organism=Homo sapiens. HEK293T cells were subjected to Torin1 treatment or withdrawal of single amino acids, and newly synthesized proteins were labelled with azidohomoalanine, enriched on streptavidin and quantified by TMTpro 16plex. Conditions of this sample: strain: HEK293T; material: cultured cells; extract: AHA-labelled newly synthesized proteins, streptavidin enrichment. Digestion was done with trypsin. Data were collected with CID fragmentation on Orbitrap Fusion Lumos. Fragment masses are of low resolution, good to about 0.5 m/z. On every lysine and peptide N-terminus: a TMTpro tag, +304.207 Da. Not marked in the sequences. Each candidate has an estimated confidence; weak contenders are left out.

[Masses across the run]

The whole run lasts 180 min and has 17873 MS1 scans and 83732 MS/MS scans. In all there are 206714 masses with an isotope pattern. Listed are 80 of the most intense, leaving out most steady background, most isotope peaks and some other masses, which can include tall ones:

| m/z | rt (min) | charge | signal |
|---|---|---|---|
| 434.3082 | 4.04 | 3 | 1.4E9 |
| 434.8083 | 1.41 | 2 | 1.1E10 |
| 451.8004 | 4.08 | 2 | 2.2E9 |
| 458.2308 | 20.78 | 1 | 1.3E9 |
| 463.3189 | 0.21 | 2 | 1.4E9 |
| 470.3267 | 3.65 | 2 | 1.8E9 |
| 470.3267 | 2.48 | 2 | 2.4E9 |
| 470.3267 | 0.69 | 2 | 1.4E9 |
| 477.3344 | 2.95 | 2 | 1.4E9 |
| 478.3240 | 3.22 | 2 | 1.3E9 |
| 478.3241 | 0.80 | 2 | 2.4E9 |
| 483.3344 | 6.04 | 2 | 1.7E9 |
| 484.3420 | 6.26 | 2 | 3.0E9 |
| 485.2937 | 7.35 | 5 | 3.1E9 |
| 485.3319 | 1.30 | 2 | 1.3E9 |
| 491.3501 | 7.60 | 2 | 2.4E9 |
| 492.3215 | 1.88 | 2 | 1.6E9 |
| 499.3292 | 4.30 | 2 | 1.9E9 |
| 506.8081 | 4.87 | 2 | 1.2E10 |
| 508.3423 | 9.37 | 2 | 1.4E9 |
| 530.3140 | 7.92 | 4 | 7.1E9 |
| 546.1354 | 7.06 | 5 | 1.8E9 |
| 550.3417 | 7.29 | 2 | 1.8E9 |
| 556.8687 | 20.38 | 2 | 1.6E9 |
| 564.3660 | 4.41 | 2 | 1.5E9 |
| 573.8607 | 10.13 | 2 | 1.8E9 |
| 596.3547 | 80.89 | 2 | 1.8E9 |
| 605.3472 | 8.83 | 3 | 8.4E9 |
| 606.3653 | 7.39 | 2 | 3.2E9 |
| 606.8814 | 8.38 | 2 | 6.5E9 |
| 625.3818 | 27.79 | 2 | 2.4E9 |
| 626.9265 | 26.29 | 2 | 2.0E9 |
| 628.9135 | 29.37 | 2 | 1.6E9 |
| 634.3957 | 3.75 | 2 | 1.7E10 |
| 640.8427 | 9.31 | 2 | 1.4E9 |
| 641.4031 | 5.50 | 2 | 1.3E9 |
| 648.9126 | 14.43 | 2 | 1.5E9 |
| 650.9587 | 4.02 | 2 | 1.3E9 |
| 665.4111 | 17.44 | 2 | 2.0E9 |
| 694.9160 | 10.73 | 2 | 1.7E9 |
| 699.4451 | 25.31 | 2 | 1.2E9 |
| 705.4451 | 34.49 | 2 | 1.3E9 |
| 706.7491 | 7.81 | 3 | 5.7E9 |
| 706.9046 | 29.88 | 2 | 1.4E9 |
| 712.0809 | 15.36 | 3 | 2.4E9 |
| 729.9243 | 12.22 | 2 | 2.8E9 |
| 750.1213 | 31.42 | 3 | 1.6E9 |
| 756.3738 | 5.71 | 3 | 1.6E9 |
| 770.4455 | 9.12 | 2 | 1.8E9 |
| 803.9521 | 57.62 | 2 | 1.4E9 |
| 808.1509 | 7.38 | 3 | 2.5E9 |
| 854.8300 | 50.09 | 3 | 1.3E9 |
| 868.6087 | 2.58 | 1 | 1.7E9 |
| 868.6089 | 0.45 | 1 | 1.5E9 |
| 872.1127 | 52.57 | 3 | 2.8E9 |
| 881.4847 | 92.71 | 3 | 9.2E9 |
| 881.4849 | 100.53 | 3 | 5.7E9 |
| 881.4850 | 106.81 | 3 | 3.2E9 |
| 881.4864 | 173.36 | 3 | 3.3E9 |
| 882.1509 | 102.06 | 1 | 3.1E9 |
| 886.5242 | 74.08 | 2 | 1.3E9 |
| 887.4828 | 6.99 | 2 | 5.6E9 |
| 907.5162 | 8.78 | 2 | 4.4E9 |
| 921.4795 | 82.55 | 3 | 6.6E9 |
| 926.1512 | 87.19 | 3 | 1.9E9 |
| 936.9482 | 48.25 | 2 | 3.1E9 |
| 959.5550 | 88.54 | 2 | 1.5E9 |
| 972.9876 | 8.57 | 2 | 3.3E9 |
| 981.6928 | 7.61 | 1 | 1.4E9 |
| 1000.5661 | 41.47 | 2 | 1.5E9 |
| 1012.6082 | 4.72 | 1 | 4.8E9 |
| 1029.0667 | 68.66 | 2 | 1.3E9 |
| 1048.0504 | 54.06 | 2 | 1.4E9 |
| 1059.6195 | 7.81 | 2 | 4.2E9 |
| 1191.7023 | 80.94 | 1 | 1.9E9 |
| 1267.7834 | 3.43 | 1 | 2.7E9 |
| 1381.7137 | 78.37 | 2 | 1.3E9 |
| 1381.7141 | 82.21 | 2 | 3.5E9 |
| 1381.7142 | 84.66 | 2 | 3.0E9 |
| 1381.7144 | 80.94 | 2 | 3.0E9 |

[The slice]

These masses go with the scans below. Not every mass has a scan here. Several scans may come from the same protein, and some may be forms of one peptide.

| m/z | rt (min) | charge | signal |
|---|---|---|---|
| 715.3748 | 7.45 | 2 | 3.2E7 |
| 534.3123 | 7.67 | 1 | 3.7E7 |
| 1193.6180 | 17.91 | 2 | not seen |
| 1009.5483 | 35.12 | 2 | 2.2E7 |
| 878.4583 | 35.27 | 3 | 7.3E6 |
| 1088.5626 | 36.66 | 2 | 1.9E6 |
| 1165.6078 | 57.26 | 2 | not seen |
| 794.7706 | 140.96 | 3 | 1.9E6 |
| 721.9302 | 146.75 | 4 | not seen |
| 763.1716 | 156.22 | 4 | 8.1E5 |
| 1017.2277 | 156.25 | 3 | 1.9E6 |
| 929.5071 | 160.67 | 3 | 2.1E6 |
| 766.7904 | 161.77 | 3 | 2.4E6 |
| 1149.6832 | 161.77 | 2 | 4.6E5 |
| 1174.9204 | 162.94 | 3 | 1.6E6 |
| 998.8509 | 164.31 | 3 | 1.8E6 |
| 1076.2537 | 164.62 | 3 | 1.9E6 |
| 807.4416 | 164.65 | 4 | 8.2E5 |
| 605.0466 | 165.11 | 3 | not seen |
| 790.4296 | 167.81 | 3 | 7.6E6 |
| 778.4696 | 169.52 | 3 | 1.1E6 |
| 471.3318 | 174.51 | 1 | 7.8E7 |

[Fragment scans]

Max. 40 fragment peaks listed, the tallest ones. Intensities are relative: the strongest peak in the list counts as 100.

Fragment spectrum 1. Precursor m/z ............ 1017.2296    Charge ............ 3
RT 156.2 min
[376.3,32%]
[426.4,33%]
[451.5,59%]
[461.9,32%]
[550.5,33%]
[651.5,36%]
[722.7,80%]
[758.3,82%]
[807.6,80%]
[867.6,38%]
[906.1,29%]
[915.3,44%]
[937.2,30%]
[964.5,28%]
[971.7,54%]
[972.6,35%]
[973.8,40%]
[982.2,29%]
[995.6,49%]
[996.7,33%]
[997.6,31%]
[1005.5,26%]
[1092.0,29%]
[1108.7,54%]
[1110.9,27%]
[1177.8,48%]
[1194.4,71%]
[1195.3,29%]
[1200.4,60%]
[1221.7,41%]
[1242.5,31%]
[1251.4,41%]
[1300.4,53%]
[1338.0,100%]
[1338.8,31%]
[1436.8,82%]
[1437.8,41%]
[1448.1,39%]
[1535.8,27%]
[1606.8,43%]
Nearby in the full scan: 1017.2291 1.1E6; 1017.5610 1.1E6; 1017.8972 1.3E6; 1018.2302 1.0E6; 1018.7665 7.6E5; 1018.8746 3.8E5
Interpretation: APPPLAAALAHEAVSQLLQTDLSEFR 0.90
Protein: Protein phosphatase 1F (PPM1F, P49593)
Marked peaks: 451.5 = y(3) +EFR, 651.5 = y(5) +LS, 867.6 = y(7) +TD, 995.6 = y(8) +Q, 1108.7 = y(9) +L, 1221.7 = y(10) +L, 1436.8 = y(12) +SQ, 1535.8 = y(13) +V, 1606.8 = y(14) +A, 937.2 = y(16)(2+) +HE, 1338.0 = y(25)(2+), 376.3 = b(1) +A, 1177.8 = b(10), 722.7 = b(12)(2+) +HE, 758.3 = b(13)(2+) +A, 807.6 = b(14)(2+) +V, 915.3 = b(16)(2+) +SQ, 971.7 = b(17)(2+) +L, 1200.4 = b(21)(2+), 1300.4 = b(23)(2+) +LS, 906.1 = b(16)-18(2+), 1092.0 = b(19)(2+) or y(20)-17(2+), 996.7 = y(8) 13C, 1437.8 = y(12) 13C

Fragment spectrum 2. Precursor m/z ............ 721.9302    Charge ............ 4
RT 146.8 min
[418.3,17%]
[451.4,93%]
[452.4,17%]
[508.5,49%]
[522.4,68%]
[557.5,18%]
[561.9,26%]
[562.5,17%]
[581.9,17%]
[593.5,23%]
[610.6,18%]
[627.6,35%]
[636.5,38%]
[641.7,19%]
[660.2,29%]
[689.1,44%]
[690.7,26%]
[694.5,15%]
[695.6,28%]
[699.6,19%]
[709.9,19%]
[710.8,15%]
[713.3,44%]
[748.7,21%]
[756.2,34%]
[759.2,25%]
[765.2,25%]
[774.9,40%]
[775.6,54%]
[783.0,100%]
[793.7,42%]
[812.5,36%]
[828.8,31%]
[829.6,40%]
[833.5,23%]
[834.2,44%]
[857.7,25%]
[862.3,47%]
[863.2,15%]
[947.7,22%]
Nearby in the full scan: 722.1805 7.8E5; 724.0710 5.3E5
Interpretation: TPPPELLQTLTAVGGIGQLTAAK 0.90
Protein: Huntingtin (HTT, P42858)
Marked peaks: 451.4 = y(1) +K, 522.4 = y(2) +A, 593.5 = y(3) +A, 694.5 = y(4) +T, 610.6 = y(10)(2+), 660.2 = y(11)(2+) +V, 695.6 = y(12)(2+) +A, 748.7 = b(11)(2+), 833.5 = b(13)(2+) +AV, 862.3 = b(14)(2+) +G, 452.4 = y(1) 13C

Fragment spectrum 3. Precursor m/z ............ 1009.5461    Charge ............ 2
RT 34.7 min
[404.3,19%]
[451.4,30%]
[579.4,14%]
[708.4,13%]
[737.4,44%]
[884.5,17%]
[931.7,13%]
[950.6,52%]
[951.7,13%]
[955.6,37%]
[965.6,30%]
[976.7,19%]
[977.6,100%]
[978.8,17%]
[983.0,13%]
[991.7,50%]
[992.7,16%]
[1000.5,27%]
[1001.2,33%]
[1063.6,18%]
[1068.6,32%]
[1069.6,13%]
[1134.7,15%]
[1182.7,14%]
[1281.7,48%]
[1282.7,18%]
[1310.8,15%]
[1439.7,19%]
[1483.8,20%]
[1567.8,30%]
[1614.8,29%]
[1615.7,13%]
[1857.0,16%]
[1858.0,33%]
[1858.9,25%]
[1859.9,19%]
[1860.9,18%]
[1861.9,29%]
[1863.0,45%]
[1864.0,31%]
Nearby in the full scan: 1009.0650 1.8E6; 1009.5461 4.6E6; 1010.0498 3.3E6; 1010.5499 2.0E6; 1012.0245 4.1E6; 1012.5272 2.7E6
Interpretation: VMSDFAINQEQK 0.99
Protein: Small ribosomal subunit protein mS39 (PTCD3, Q96EY7)
Marked peaks: 451.4 = y(1) +K, 579.4 = y(2) +Q, 708.4 = y(3) +E, 950.6 = y(5) +NQ, 1063.6 = y(6) +I, 1134.7 = y(7) +A, 1281.7 = y(8) +F, 1483.8 = y(10) +SD, 1614.8 = y(11) +M, 404.3 = b(1) +V, 737.4 = b(4) +MSD, 884.5 = b(5) +F, 955.6 = b(6) +A, 1068.6 = b(7) +I, 1182.7 = b(8) +N, 1310.8 = b(9) +Q, 1439.7 = b(10) +E, 1567.8 = b(11) +Q, 1000.5 = precursor-18(2+), 951.7 = y(5) 13C, 1069.6 = b(7) 13C, 1282.7 = y(8) 13C, 1615.7 = y(11) 13C

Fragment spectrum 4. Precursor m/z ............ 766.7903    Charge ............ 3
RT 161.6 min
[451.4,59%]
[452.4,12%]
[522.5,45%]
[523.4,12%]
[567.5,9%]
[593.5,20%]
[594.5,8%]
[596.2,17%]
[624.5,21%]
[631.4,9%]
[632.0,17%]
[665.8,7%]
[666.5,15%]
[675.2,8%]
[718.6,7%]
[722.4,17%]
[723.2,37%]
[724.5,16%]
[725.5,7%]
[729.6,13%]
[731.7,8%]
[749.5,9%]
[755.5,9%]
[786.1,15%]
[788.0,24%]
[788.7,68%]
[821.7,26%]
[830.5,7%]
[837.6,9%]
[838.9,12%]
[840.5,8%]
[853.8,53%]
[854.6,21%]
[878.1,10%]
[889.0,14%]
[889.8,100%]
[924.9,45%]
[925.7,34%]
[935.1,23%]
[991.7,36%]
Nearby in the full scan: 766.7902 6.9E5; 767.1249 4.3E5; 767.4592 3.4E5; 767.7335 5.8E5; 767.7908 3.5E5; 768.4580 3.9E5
Interpretation: FMPVGLIAGASLLMAAK 0.99
Protein: Transmembrane protein 14B (TMEM14B, Q9NUH8) (or a close relative)
Marked peaks: 451.4 = y(1) +K, 522.5 = y(2) +A, 593.5 = y(3) +A, 724.5 = y(4) +M, 837.6 = y(5) +L, 567.5 = b(8)(2+), 596.2 = b(9)(2+) +G, 631.4 = b(10)(2+) +A, 675.2 = b(11)(2+) +S, 731.7 = b(12)(2+) +L, 788.0 = b(13)(2+) +L, 853.8 = b(14)(2+) +M, 889.0 = b(15)(2+) +A, 924.9 = b(16)(2+) +A, 523.4 = y(2) 13C, 594.5 = y(3) 13C, 725.5 = y(4) 13C

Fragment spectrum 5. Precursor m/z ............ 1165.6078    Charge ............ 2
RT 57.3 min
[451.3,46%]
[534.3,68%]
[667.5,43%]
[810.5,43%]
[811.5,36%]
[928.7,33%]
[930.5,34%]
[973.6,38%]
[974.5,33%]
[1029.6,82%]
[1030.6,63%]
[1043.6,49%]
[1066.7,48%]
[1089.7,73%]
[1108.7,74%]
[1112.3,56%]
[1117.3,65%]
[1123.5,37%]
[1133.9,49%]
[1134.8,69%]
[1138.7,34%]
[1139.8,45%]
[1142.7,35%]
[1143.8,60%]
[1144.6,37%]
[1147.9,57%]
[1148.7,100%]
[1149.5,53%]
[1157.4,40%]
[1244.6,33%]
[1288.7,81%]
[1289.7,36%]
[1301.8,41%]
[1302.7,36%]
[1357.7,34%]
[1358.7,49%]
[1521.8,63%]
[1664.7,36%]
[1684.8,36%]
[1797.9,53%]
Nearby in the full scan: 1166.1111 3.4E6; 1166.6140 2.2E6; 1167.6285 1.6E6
Interpretation: NDLYYNTITNFSEK 0.99
Protein: Helicase-like transcription factor (HLTF, Q14527)
Marked peaks: 451.3 = y(1) +K, 667.5 = y(3) +SE, 928.7 = y(5) +NF, 1029.6 = y(6) +T, 1142.7 = y(7) +I, 1357.7 = y(9) +NT, 534.3 = b(2) +ND, 810.5 = b(4) +LY, 973.6 = b(5) +Y, 1301.8 = b(8) +NTI, 1030.6 = y(6) 13C, 1302.7 = b(8) 13C

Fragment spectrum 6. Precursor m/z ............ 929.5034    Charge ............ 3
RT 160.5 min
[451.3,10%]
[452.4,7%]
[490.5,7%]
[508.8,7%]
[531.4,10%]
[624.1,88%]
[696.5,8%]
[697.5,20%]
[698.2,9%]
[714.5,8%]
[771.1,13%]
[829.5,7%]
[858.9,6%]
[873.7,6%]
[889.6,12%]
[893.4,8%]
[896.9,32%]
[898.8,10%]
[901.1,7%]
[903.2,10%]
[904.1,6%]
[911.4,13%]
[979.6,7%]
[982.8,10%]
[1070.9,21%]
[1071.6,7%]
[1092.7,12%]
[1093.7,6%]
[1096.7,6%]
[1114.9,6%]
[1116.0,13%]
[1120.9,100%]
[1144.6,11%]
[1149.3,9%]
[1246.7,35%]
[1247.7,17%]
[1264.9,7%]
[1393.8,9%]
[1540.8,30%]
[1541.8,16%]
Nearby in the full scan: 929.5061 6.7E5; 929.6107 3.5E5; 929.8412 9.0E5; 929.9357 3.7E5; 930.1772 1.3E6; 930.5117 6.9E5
Interpretation: ILPQFLDDFFPPQDIMNK 0.90
Protein: Huntingtin (HTT, P42858)
Marked peaks: 451.3 = y(1) +K, 696.5 = y(3) +MN, 531.4 = b(2) +IL, 508.8 = b(6)(2+), 858.9 = b(12)-18(2+), 624.1 = y(8)(2+) or b(8)(2+), 697.5 = y(9)(2+) or b(9)(2+), 771.1 = y(10)(2+) or b(10)(2+), 1246.7 = y(8) or b(8), 1393.8 = y(9) or b(9), 1540.8 = y(10) or b(10)

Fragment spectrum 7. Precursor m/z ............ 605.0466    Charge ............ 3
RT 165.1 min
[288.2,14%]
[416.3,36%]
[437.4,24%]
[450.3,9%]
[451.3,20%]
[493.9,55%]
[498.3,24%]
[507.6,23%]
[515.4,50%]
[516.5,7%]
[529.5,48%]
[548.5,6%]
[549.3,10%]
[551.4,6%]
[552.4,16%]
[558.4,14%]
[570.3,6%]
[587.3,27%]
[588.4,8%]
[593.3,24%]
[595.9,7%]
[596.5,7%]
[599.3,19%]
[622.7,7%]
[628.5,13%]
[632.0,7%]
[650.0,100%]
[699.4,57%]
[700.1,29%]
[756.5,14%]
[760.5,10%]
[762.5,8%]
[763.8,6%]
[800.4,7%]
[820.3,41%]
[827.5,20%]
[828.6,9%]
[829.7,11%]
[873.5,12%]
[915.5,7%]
Interpretation: QVLDLLAQLVQLR 0.99
Protein: Huntingtin (HTT, P42858)
Marked peaks: 288.2 = y(2) +LR, 416.3 = y(3) +Q, 515.4 = y(4) +V, 628.5 = y(5) +L, 756.5 = y(6) +Q, 827.5 = y(7) +A, 760.5 = b(4), 873.5 = b(5) +L, 437.4 = b(5)(2+), 493.9 = b(6)(2+) +L, 529.5 = b(7)(2+) +A, 593.3 = b(8)(2+) +Q, 650.0 = b(9)(2+) +L, 699.4 = b(10)(2+) +V, 763.8 = b(11)(2+) +Q, 820.3 = b(12)(2+) +L, 498.3 = y(4)-17, 599.3 = precursor-18(3+), 516.5 = y(4) 13C, 828.6 = y(7) 13C

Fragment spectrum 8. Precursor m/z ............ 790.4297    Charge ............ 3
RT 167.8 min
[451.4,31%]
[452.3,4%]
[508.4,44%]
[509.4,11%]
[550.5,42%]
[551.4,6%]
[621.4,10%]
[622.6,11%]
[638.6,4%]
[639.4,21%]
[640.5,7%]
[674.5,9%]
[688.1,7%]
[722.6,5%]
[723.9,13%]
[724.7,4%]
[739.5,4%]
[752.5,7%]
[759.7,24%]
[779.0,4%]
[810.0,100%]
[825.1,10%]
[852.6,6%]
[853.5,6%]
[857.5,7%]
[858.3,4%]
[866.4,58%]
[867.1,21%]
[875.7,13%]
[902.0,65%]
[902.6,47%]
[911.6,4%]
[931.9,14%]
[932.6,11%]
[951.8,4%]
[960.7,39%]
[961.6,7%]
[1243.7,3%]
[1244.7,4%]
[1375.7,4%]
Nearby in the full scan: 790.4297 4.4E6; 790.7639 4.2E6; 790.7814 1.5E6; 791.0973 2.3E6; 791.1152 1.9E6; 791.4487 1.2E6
Interpretation: SSFIIYDIMNELMGK 0.99
Protein: Small ribosomal subunit protein mS39 (PTCD3, Q96EY7)
Marked peaks: 451.4 = y(1) +K, 508.4 = y(2) +G, 639.4 = y(3) +M, 752.5 = y(4) +L, 759.7 = y(10)(2+), 739.5 = b(4), 852.6 = b(5) +I, 1243.7 = b(8) +YDI, 622.6 = b(8)(2+), 688.1 = b(9)(2+) +M, 866.4 = b(12)(2+) +NEL, 931.9 = b(13)(2+) +M, 621.4 = y(3)-18, 452.3 = y(1) 13C, 509.4 = y(2) 13C, 640.5 = y(3) 13C

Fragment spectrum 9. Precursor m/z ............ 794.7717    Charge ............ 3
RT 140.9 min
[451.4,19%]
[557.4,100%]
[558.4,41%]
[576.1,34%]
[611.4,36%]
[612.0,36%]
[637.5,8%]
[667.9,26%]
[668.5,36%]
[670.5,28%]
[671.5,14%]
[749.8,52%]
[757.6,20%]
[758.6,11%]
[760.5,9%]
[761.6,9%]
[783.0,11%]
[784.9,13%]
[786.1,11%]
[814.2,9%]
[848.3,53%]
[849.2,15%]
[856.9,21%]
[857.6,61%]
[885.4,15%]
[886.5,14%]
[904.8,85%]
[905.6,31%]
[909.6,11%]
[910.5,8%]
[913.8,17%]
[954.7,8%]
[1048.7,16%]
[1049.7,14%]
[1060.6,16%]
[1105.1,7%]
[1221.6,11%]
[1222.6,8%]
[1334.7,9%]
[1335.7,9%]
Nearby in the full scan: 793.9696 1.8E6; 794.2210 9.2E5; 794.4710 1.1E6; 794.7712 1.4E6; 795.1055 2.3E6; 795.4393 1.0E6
Interpretation: LNDLFGDAALYQSLPTLAR 0.90
Protein: Huntingtin (HTT, P42858)
Marked peaks: 557.4 = y(5), 670.5 = y(6) +L, 757.6 = y(7) +S, 885.4 = y(8) +Q, 1048.7 = y(9) +Y, 760.5 = b(4), 576.1 = b(8)(2+), 1221.6 = b(9) +A, 611.4 = b(9)(2+), 1334.7 = b(10) +L, 667.9 = b(10)(2+), 749.8 = b(11)(2+) +Y, 856.9 = b(13)(2+) +QS, 913.8 = b(14)(2+) +L, 1105.1 = b(18)(2+), 848.3 = b(13)-18(2+), 904.8 = b(14)-18(2+), 558.4 = y(5) 13C, 671.5 = y(6) 13C, 758.6 = y(7) 13C, 1049.7 = y(9) 13C, 1222.6 = b(9) 13C, 1335.7 = b(10) 13C

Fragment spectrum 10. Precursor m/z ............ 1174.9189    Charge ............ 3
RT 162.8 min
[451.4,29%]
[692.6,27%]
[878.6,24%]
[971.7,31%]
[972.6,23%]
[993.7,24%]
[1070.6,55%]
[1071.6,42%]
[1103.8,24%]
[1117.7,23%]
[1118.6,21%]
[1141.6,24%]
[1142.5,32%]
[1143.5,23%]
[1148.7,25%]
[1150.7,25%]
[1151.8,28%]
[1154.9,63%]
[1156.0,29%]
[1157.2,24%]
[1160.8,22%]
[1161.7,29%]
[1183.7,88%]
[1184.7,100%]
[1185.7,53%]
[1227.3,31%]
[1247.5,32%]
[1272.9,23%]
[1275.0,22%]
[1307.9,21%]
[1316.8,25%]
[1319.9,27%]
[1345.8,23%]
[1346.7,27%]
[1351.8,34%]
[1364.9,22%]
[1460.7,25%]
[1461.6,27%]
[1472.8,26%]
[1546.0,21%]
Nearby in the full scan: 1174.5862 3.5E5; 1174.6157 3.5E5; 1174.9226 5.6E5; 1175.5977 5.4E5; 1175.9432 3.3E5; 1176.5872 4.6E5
Interpretation: FEFQDVIPPDDFLTSDEEVDSVLFGSLR picked at isotope +2 0.60; else other 0.40
Protein: Helicase-like transcription factor (HLTF, Q14527), if the peptide is right
Marked peaks: 692.6 = y(6), 878.6 = y(8) +SV, 993.7 = y(9) +D, 971.7 = b(5), 1070.6 = b(6) +V, 1183.7 = b(7) +I, 1150.7 = b(17)(2+), 1160.8 = y(21)-18(2+), 1141.6 = b(17)-18(2+), 972.6 = b(5) 13C, 1071.6 = b(6) 13C

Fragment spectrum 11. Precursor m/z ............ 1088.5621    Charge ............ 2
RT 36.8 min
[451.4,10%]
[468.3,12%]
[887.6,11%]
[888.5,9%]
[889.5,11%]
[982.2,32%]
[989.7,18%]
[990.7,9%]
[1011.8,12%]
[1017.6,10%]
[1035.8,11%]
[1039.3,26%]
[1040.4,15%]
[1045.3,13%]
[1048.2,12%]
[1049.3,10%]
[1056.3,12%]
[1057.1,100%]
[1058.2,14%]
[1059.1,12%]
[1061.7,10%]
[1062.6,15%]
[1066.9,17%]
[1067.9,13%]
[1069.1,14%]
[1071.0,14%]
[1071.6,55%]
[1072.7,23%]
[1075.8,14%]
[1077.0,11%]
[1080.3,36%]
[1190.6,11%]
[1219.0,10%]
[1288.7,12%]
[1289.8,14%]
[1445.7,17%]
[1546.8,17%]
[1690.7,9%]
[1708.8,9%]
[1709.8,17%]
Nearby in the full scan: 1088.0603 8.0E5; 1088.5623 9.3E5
Interpretation: YYTGVVNNNEMVALQ[+0.9840]R 0.10; else YYTGVVNNN[+0.9840]EMVALQR 0.10; else YYTGVVNN[+0.9840]NEMVALQR 0.10; else other 0.70
Protein: Helicase-like transcription factor (HLTF, Q14527), if the peptide is right
Marked peaks (top candidate): 1288.7 = y(11), 1708.8 = y(15), 468.3 = b(1) +Y

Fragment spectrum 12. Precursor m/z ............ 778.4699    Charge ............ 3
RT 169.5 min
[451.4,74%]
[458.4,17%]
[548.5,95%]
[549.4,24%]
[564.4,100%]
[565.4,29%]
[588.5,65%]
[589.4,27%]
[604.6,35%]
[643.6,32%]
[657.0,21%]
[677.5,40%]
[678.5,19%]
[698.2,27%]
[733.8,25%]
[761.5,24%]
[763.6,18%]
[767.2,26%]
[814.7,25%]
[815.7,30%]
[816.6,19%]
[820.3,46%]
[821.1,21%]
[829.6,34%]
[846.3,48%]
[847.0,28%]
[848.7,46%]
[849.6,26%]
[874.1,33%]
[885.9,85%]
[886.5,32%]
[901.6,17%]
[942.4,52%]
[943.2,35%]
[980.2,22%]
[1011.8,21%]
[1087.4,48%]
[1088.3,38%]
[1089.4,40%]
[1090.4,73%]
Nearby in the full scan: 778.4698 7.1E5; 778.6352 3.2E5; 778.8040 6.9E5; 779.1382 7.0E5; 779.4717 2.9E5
Interpretation: ALVPMVEQLFSHLLK 0.99
Protein: Huntingtin (HTT, P42858)
Marked peaks: 451.4 = y(1) +K, 564.4 = y(2) +L, 677.5 = y(3) +L, 814.7 = y(4) +H, 901.6 = y(5) +S, 588.5 = b(3) +ALV, 458.4 = b(6)(2+) +PMV, 643.6 = b(9)(2+) +EQL, 885.9 = b(13)(2+), 942.4 = b(14)(2+) +L, 565.4 = y(2) 13C, 589.4 = b(3) 13C, 678.5 = y(3) 13C

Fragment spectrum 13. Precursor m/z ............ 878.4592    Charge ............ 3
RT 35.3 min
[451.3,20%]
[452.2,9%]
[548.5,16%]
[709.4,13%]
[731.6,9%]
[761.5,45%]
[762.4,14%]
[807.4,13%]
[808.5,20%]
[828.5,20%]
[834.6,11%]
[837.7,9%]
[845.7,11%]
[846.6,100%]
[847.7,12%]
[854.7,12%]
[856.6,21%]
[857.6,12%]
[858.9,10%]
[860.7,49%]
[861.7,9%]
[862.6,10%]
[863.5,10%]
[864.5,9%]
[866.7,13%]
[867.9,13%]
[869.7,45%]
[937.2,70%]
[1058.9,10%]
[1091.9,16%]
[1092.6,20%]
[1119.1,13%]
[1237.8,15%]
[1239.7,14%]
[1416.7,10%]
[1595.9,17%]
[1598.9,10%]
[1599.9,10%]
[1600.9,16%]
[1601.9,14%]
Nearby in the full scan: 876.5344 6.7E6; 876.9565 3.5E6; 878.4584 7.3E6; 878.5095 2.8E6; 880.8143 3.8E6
Interpretation: QLYQDYSDVQAQEPNVK 0.90
Protein: Centromere protein U (CENPU, Q71F23)
Marked peaks: 451.3 = y(1) +K, 761.5 = y(4) +PNV, 709.4 = b(3) +QLY, 837.7 = b(4) +Q, 1416.7 = b(9), 808.5 = b(11)(2+) +QA, 937.2 = b(13)(2+) +QE, 863.5 = b(12)-18(2+), 762.4 = y(4) 13C

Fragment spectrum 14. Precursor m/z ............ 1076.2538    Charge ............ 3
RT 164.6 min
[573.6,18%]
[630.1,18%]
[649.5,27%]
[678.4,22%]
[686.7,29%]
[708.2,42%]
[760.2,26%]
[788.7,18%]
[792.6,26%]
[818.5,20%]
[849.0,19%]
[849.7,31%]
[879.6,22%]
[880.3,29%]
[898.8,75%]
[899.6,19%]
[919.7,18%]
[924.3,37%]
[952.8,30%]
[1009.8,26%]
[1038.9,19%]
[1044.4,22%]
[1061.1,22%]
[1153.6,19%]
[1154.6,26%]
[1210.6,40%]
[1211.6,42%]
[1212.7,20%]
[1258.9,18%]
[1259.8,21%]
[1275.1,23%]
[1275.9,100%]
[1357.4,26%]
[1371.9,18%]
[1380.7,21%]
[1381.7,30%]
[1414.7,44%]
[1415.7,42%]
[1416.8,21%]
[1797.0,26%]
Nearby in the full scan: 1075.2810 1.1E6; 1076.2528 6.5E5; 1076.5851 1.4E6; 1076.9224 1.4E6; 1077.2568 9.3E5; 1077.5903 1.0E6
Interpretation: TGSVPSLAAGLLFGSLAGLGAYQLYQDPR 0.90
Protein: Transmembrane protein 14B (TMEM14B, Q9NUH8)
Marked peaks: 678.4 = y(5), 919.7 = y(7) +QL, 1153.6 = y(9) +AY, 1210.6 = y(10) +G, 1380.7 = y(12) +GL, 649.5 = b(4), 573.6 = b(10)(2+), 1258.9 = b(11) +L, 630.1 = b(11)(2+), 1371.9 = b(12) +L, 686.7 = b(12)(2+), 760.2 = b(13)(2+) +F, 788.7 = b(14)(2+) +G, 924.3 = b(17)(2+) +SLA, 952.8 = b(18)(2+) +G, 1154.6 = b(22)(2+), 1275.1 = b(24)(2+) +QL, 1061.1 = y(20)-18(2+), 879.6 = b(16)-18(2+)

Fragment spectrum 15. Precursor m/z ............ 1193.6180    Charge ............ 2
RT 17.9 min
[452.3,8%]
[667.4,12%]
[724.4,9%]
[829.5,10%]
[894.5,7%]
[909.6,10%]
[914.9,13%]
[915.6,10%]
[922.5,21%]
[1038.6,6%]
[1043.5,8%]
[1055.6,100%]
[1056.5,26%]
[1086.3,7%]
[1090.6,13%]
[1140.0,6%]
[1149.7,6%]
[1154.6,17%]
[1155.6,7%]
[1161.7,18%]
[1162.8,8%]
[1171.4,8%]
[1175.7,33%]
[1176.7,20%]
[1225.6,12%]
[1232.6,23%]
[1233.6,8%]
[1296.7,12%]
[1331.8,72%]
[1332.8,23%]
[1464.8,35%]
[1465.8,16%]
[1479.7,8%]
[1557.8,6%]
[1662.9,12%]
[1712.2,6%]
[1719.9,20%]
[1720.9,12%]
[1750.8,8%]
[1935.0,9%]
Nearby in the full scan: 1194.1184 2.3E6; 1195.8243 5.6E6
Interpretation: FSQGPTPAAAVPEGTAAEGAPR 0.90
Protein: tRNA-dihydrouridine(47) synthase [NAD(P)(+)]-like (DUS3L, Q96G46)
Marked peaks: 829.5 = y(9), 1055.6 = y(11) +PE, 1154.6 = y(12) +V, 1225.6 = y(13) +A, 1296.7 = y(14) +A, 1464.8 = y(16) +PA, 1662.9 = y(18) +PT, 1719.9 = y(19) +G, 1935.0 = y(21) +SQ, 452.3 = b(1) +F, 667.4 = b(3) +SQ, 724.4 = b(4) +G, 922.5 = b(6) +PT, 1090.6 = b(8) +PA, 1161.7 = b(9) +A, 1232.6 = b(10) +A, 1331.8 = b(11) +V, 1557.8 = b(13) +PE, 1038.6 = y(11)-17, 915.6 = y(20)-18(2+), 894.5 = a(6), 1056.5 = y(11) 13C, 1155.6 = y(12) 13C, 1162.8 = b(9) 13C, 1233.6 = b(10) 13C, 1332.8 = b(11) 13C, 1465.8 = y(16) 13C, 1720.9 = y(19) 13C

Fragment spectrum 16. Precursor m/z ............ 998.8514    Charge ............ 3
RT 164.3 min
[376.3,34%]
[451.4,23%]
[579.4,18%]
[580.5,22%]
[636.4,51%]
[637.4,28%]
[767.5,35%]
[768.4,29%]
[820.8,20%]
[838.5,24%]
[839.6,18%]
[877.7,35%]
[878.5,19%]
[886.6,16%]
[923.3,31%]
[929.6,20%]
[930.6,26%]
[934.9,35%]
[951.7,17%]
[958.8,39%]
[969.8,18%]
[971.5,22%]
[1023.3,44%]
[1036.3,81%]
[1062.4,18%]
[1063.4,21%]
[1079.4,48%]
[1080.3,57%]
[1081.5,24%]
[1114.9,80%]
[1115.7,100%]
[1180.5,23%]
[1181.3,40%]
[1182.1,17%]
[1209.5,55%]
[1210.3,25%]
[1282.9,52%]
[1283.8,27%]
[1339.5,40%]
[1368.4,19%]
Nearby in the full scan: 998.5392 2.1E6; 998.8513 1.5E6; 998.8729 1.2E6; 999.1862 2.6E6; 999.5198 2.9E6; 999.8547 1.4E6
Interpretation: APGTVLSQEEVEGELAELAMGFLGSR 0.90
Protein: Protein phosphatase 1F (PPM1F, P49593)
Marked peaks: 579.4 = y(5), 636.4 = y(6) +G, 767.5 = y(7) +M, 838.5 = y(8) +A, 951.7 = y(9) +L, 376.3 = b(1) +A, 930.6 = b(7), 1079.4 = b(18)(2+), 1114.9 = b(19)(2+) +A, 1180.5 = b(20)(2+) +M

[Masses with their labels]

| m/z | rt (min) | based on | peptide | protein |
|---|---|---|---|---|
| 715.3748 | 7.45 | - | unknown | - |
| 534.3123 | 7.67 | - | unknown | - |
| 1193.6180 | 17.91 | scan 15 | FSQGPTPAAAVPEGTAAEGAPR | DUS3L |
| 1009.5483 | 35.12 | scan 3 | VMSDFAINQEQK | PTCD3 |
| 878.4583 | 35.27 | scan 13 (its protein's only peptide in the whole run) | QLYQDYSDVQAQEPNVK | CENPU (rests on one peptide) |
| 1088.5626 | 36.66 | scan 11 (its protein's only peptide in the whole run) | YYTGVVNNNEMVALQ[+0.9840]R (only a guess) | HLTF, if the peptide is right (rests on one peptide) |
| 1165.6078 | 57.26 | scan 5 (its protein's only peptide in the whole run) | NDLYYNTITNFSEK | HLTF (rests on one peptide) |
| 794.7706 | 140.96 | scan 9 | LNDLFGDAALYQSLPTLAR | HTT |
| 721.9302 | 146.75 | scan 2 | TPPPELLQTLTAVGGIGQLTAAK | HTT |
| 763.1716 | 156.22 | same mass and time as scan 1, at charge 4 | APPPLAAALAHEAVSQLLQTDLSEFR | PPM1F |
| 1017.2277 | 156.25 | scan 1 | APPPLAAALAHEAVSQLLQTDLSEFR | PPM1F |
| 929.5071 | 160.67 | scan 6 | ILPQFLDDFFPPQDIMNK | HTT |
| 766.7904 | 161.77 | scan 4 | FMPVGLIAGASLLMAAK | TMEM14B (or a close relative) |
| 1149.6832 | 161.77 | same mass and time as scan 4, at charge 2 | FMPVGLIAGASLLMAAK | TMEM14B (or a close relative) |
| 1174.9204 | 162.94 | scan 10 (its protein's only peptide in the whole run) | FEFQDVIPPDDFLTSDEEVDSVLFGSLR picked at isotope +2 (uncertain) | HLTF, if the peptide is right (rests on one peptide) |
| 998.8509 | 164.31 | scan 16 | APGTVLSQEEVEGELAELAMGFLGSR | PPM1F |
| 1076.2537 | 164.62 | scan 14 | TGSVPSLAAGLLFGSLAGLGAYQLYQDPR | TMEM14B |
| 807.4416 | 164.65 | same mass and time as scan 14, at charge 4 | TGSVPSLAAGLLFGSLAGLGAYQLYQDPR | TMEM14B |
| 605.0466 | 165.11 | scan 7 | QVLDLLAQLVQLR | HTT |
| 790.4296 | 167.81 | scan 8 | SSFIIYDIMNELMGK | PTCD3 |
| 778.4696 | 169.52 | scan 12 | ALVPMVEQLFSHLLK | HTT |
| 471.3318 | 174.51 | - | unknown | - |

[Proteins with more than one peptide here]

- Scans 1 and 16: 2 peptides of Protein phosphatase 1F (PPM1F, P49593). These scans cover residues 44-69 and 71-96 of its 454 residues.
- Scans 2, 6, 7, 9 and 12: 5 peptides of Huntingtin (HTT, P42858). These scans cover residues 386-408, 1133-1147, 1447-1459, 2205-2223 and 2979-2996 of its 3142 residues.
- Scans 3 and 8: 2 peptides of Small ribosomal subunit protein mS39 (PTCD3, Q96EY7). These scans cover residues 389-403 and 649-660 of its 689 residues.
- Scans 4 and 14: 2 peptides of Transmembrane protein 14B (TMEM14B, Q9NUH8). These scans cover residues 33-61 and 88-104 of its 114 residues. 1 of the peptides could also come from a close relative.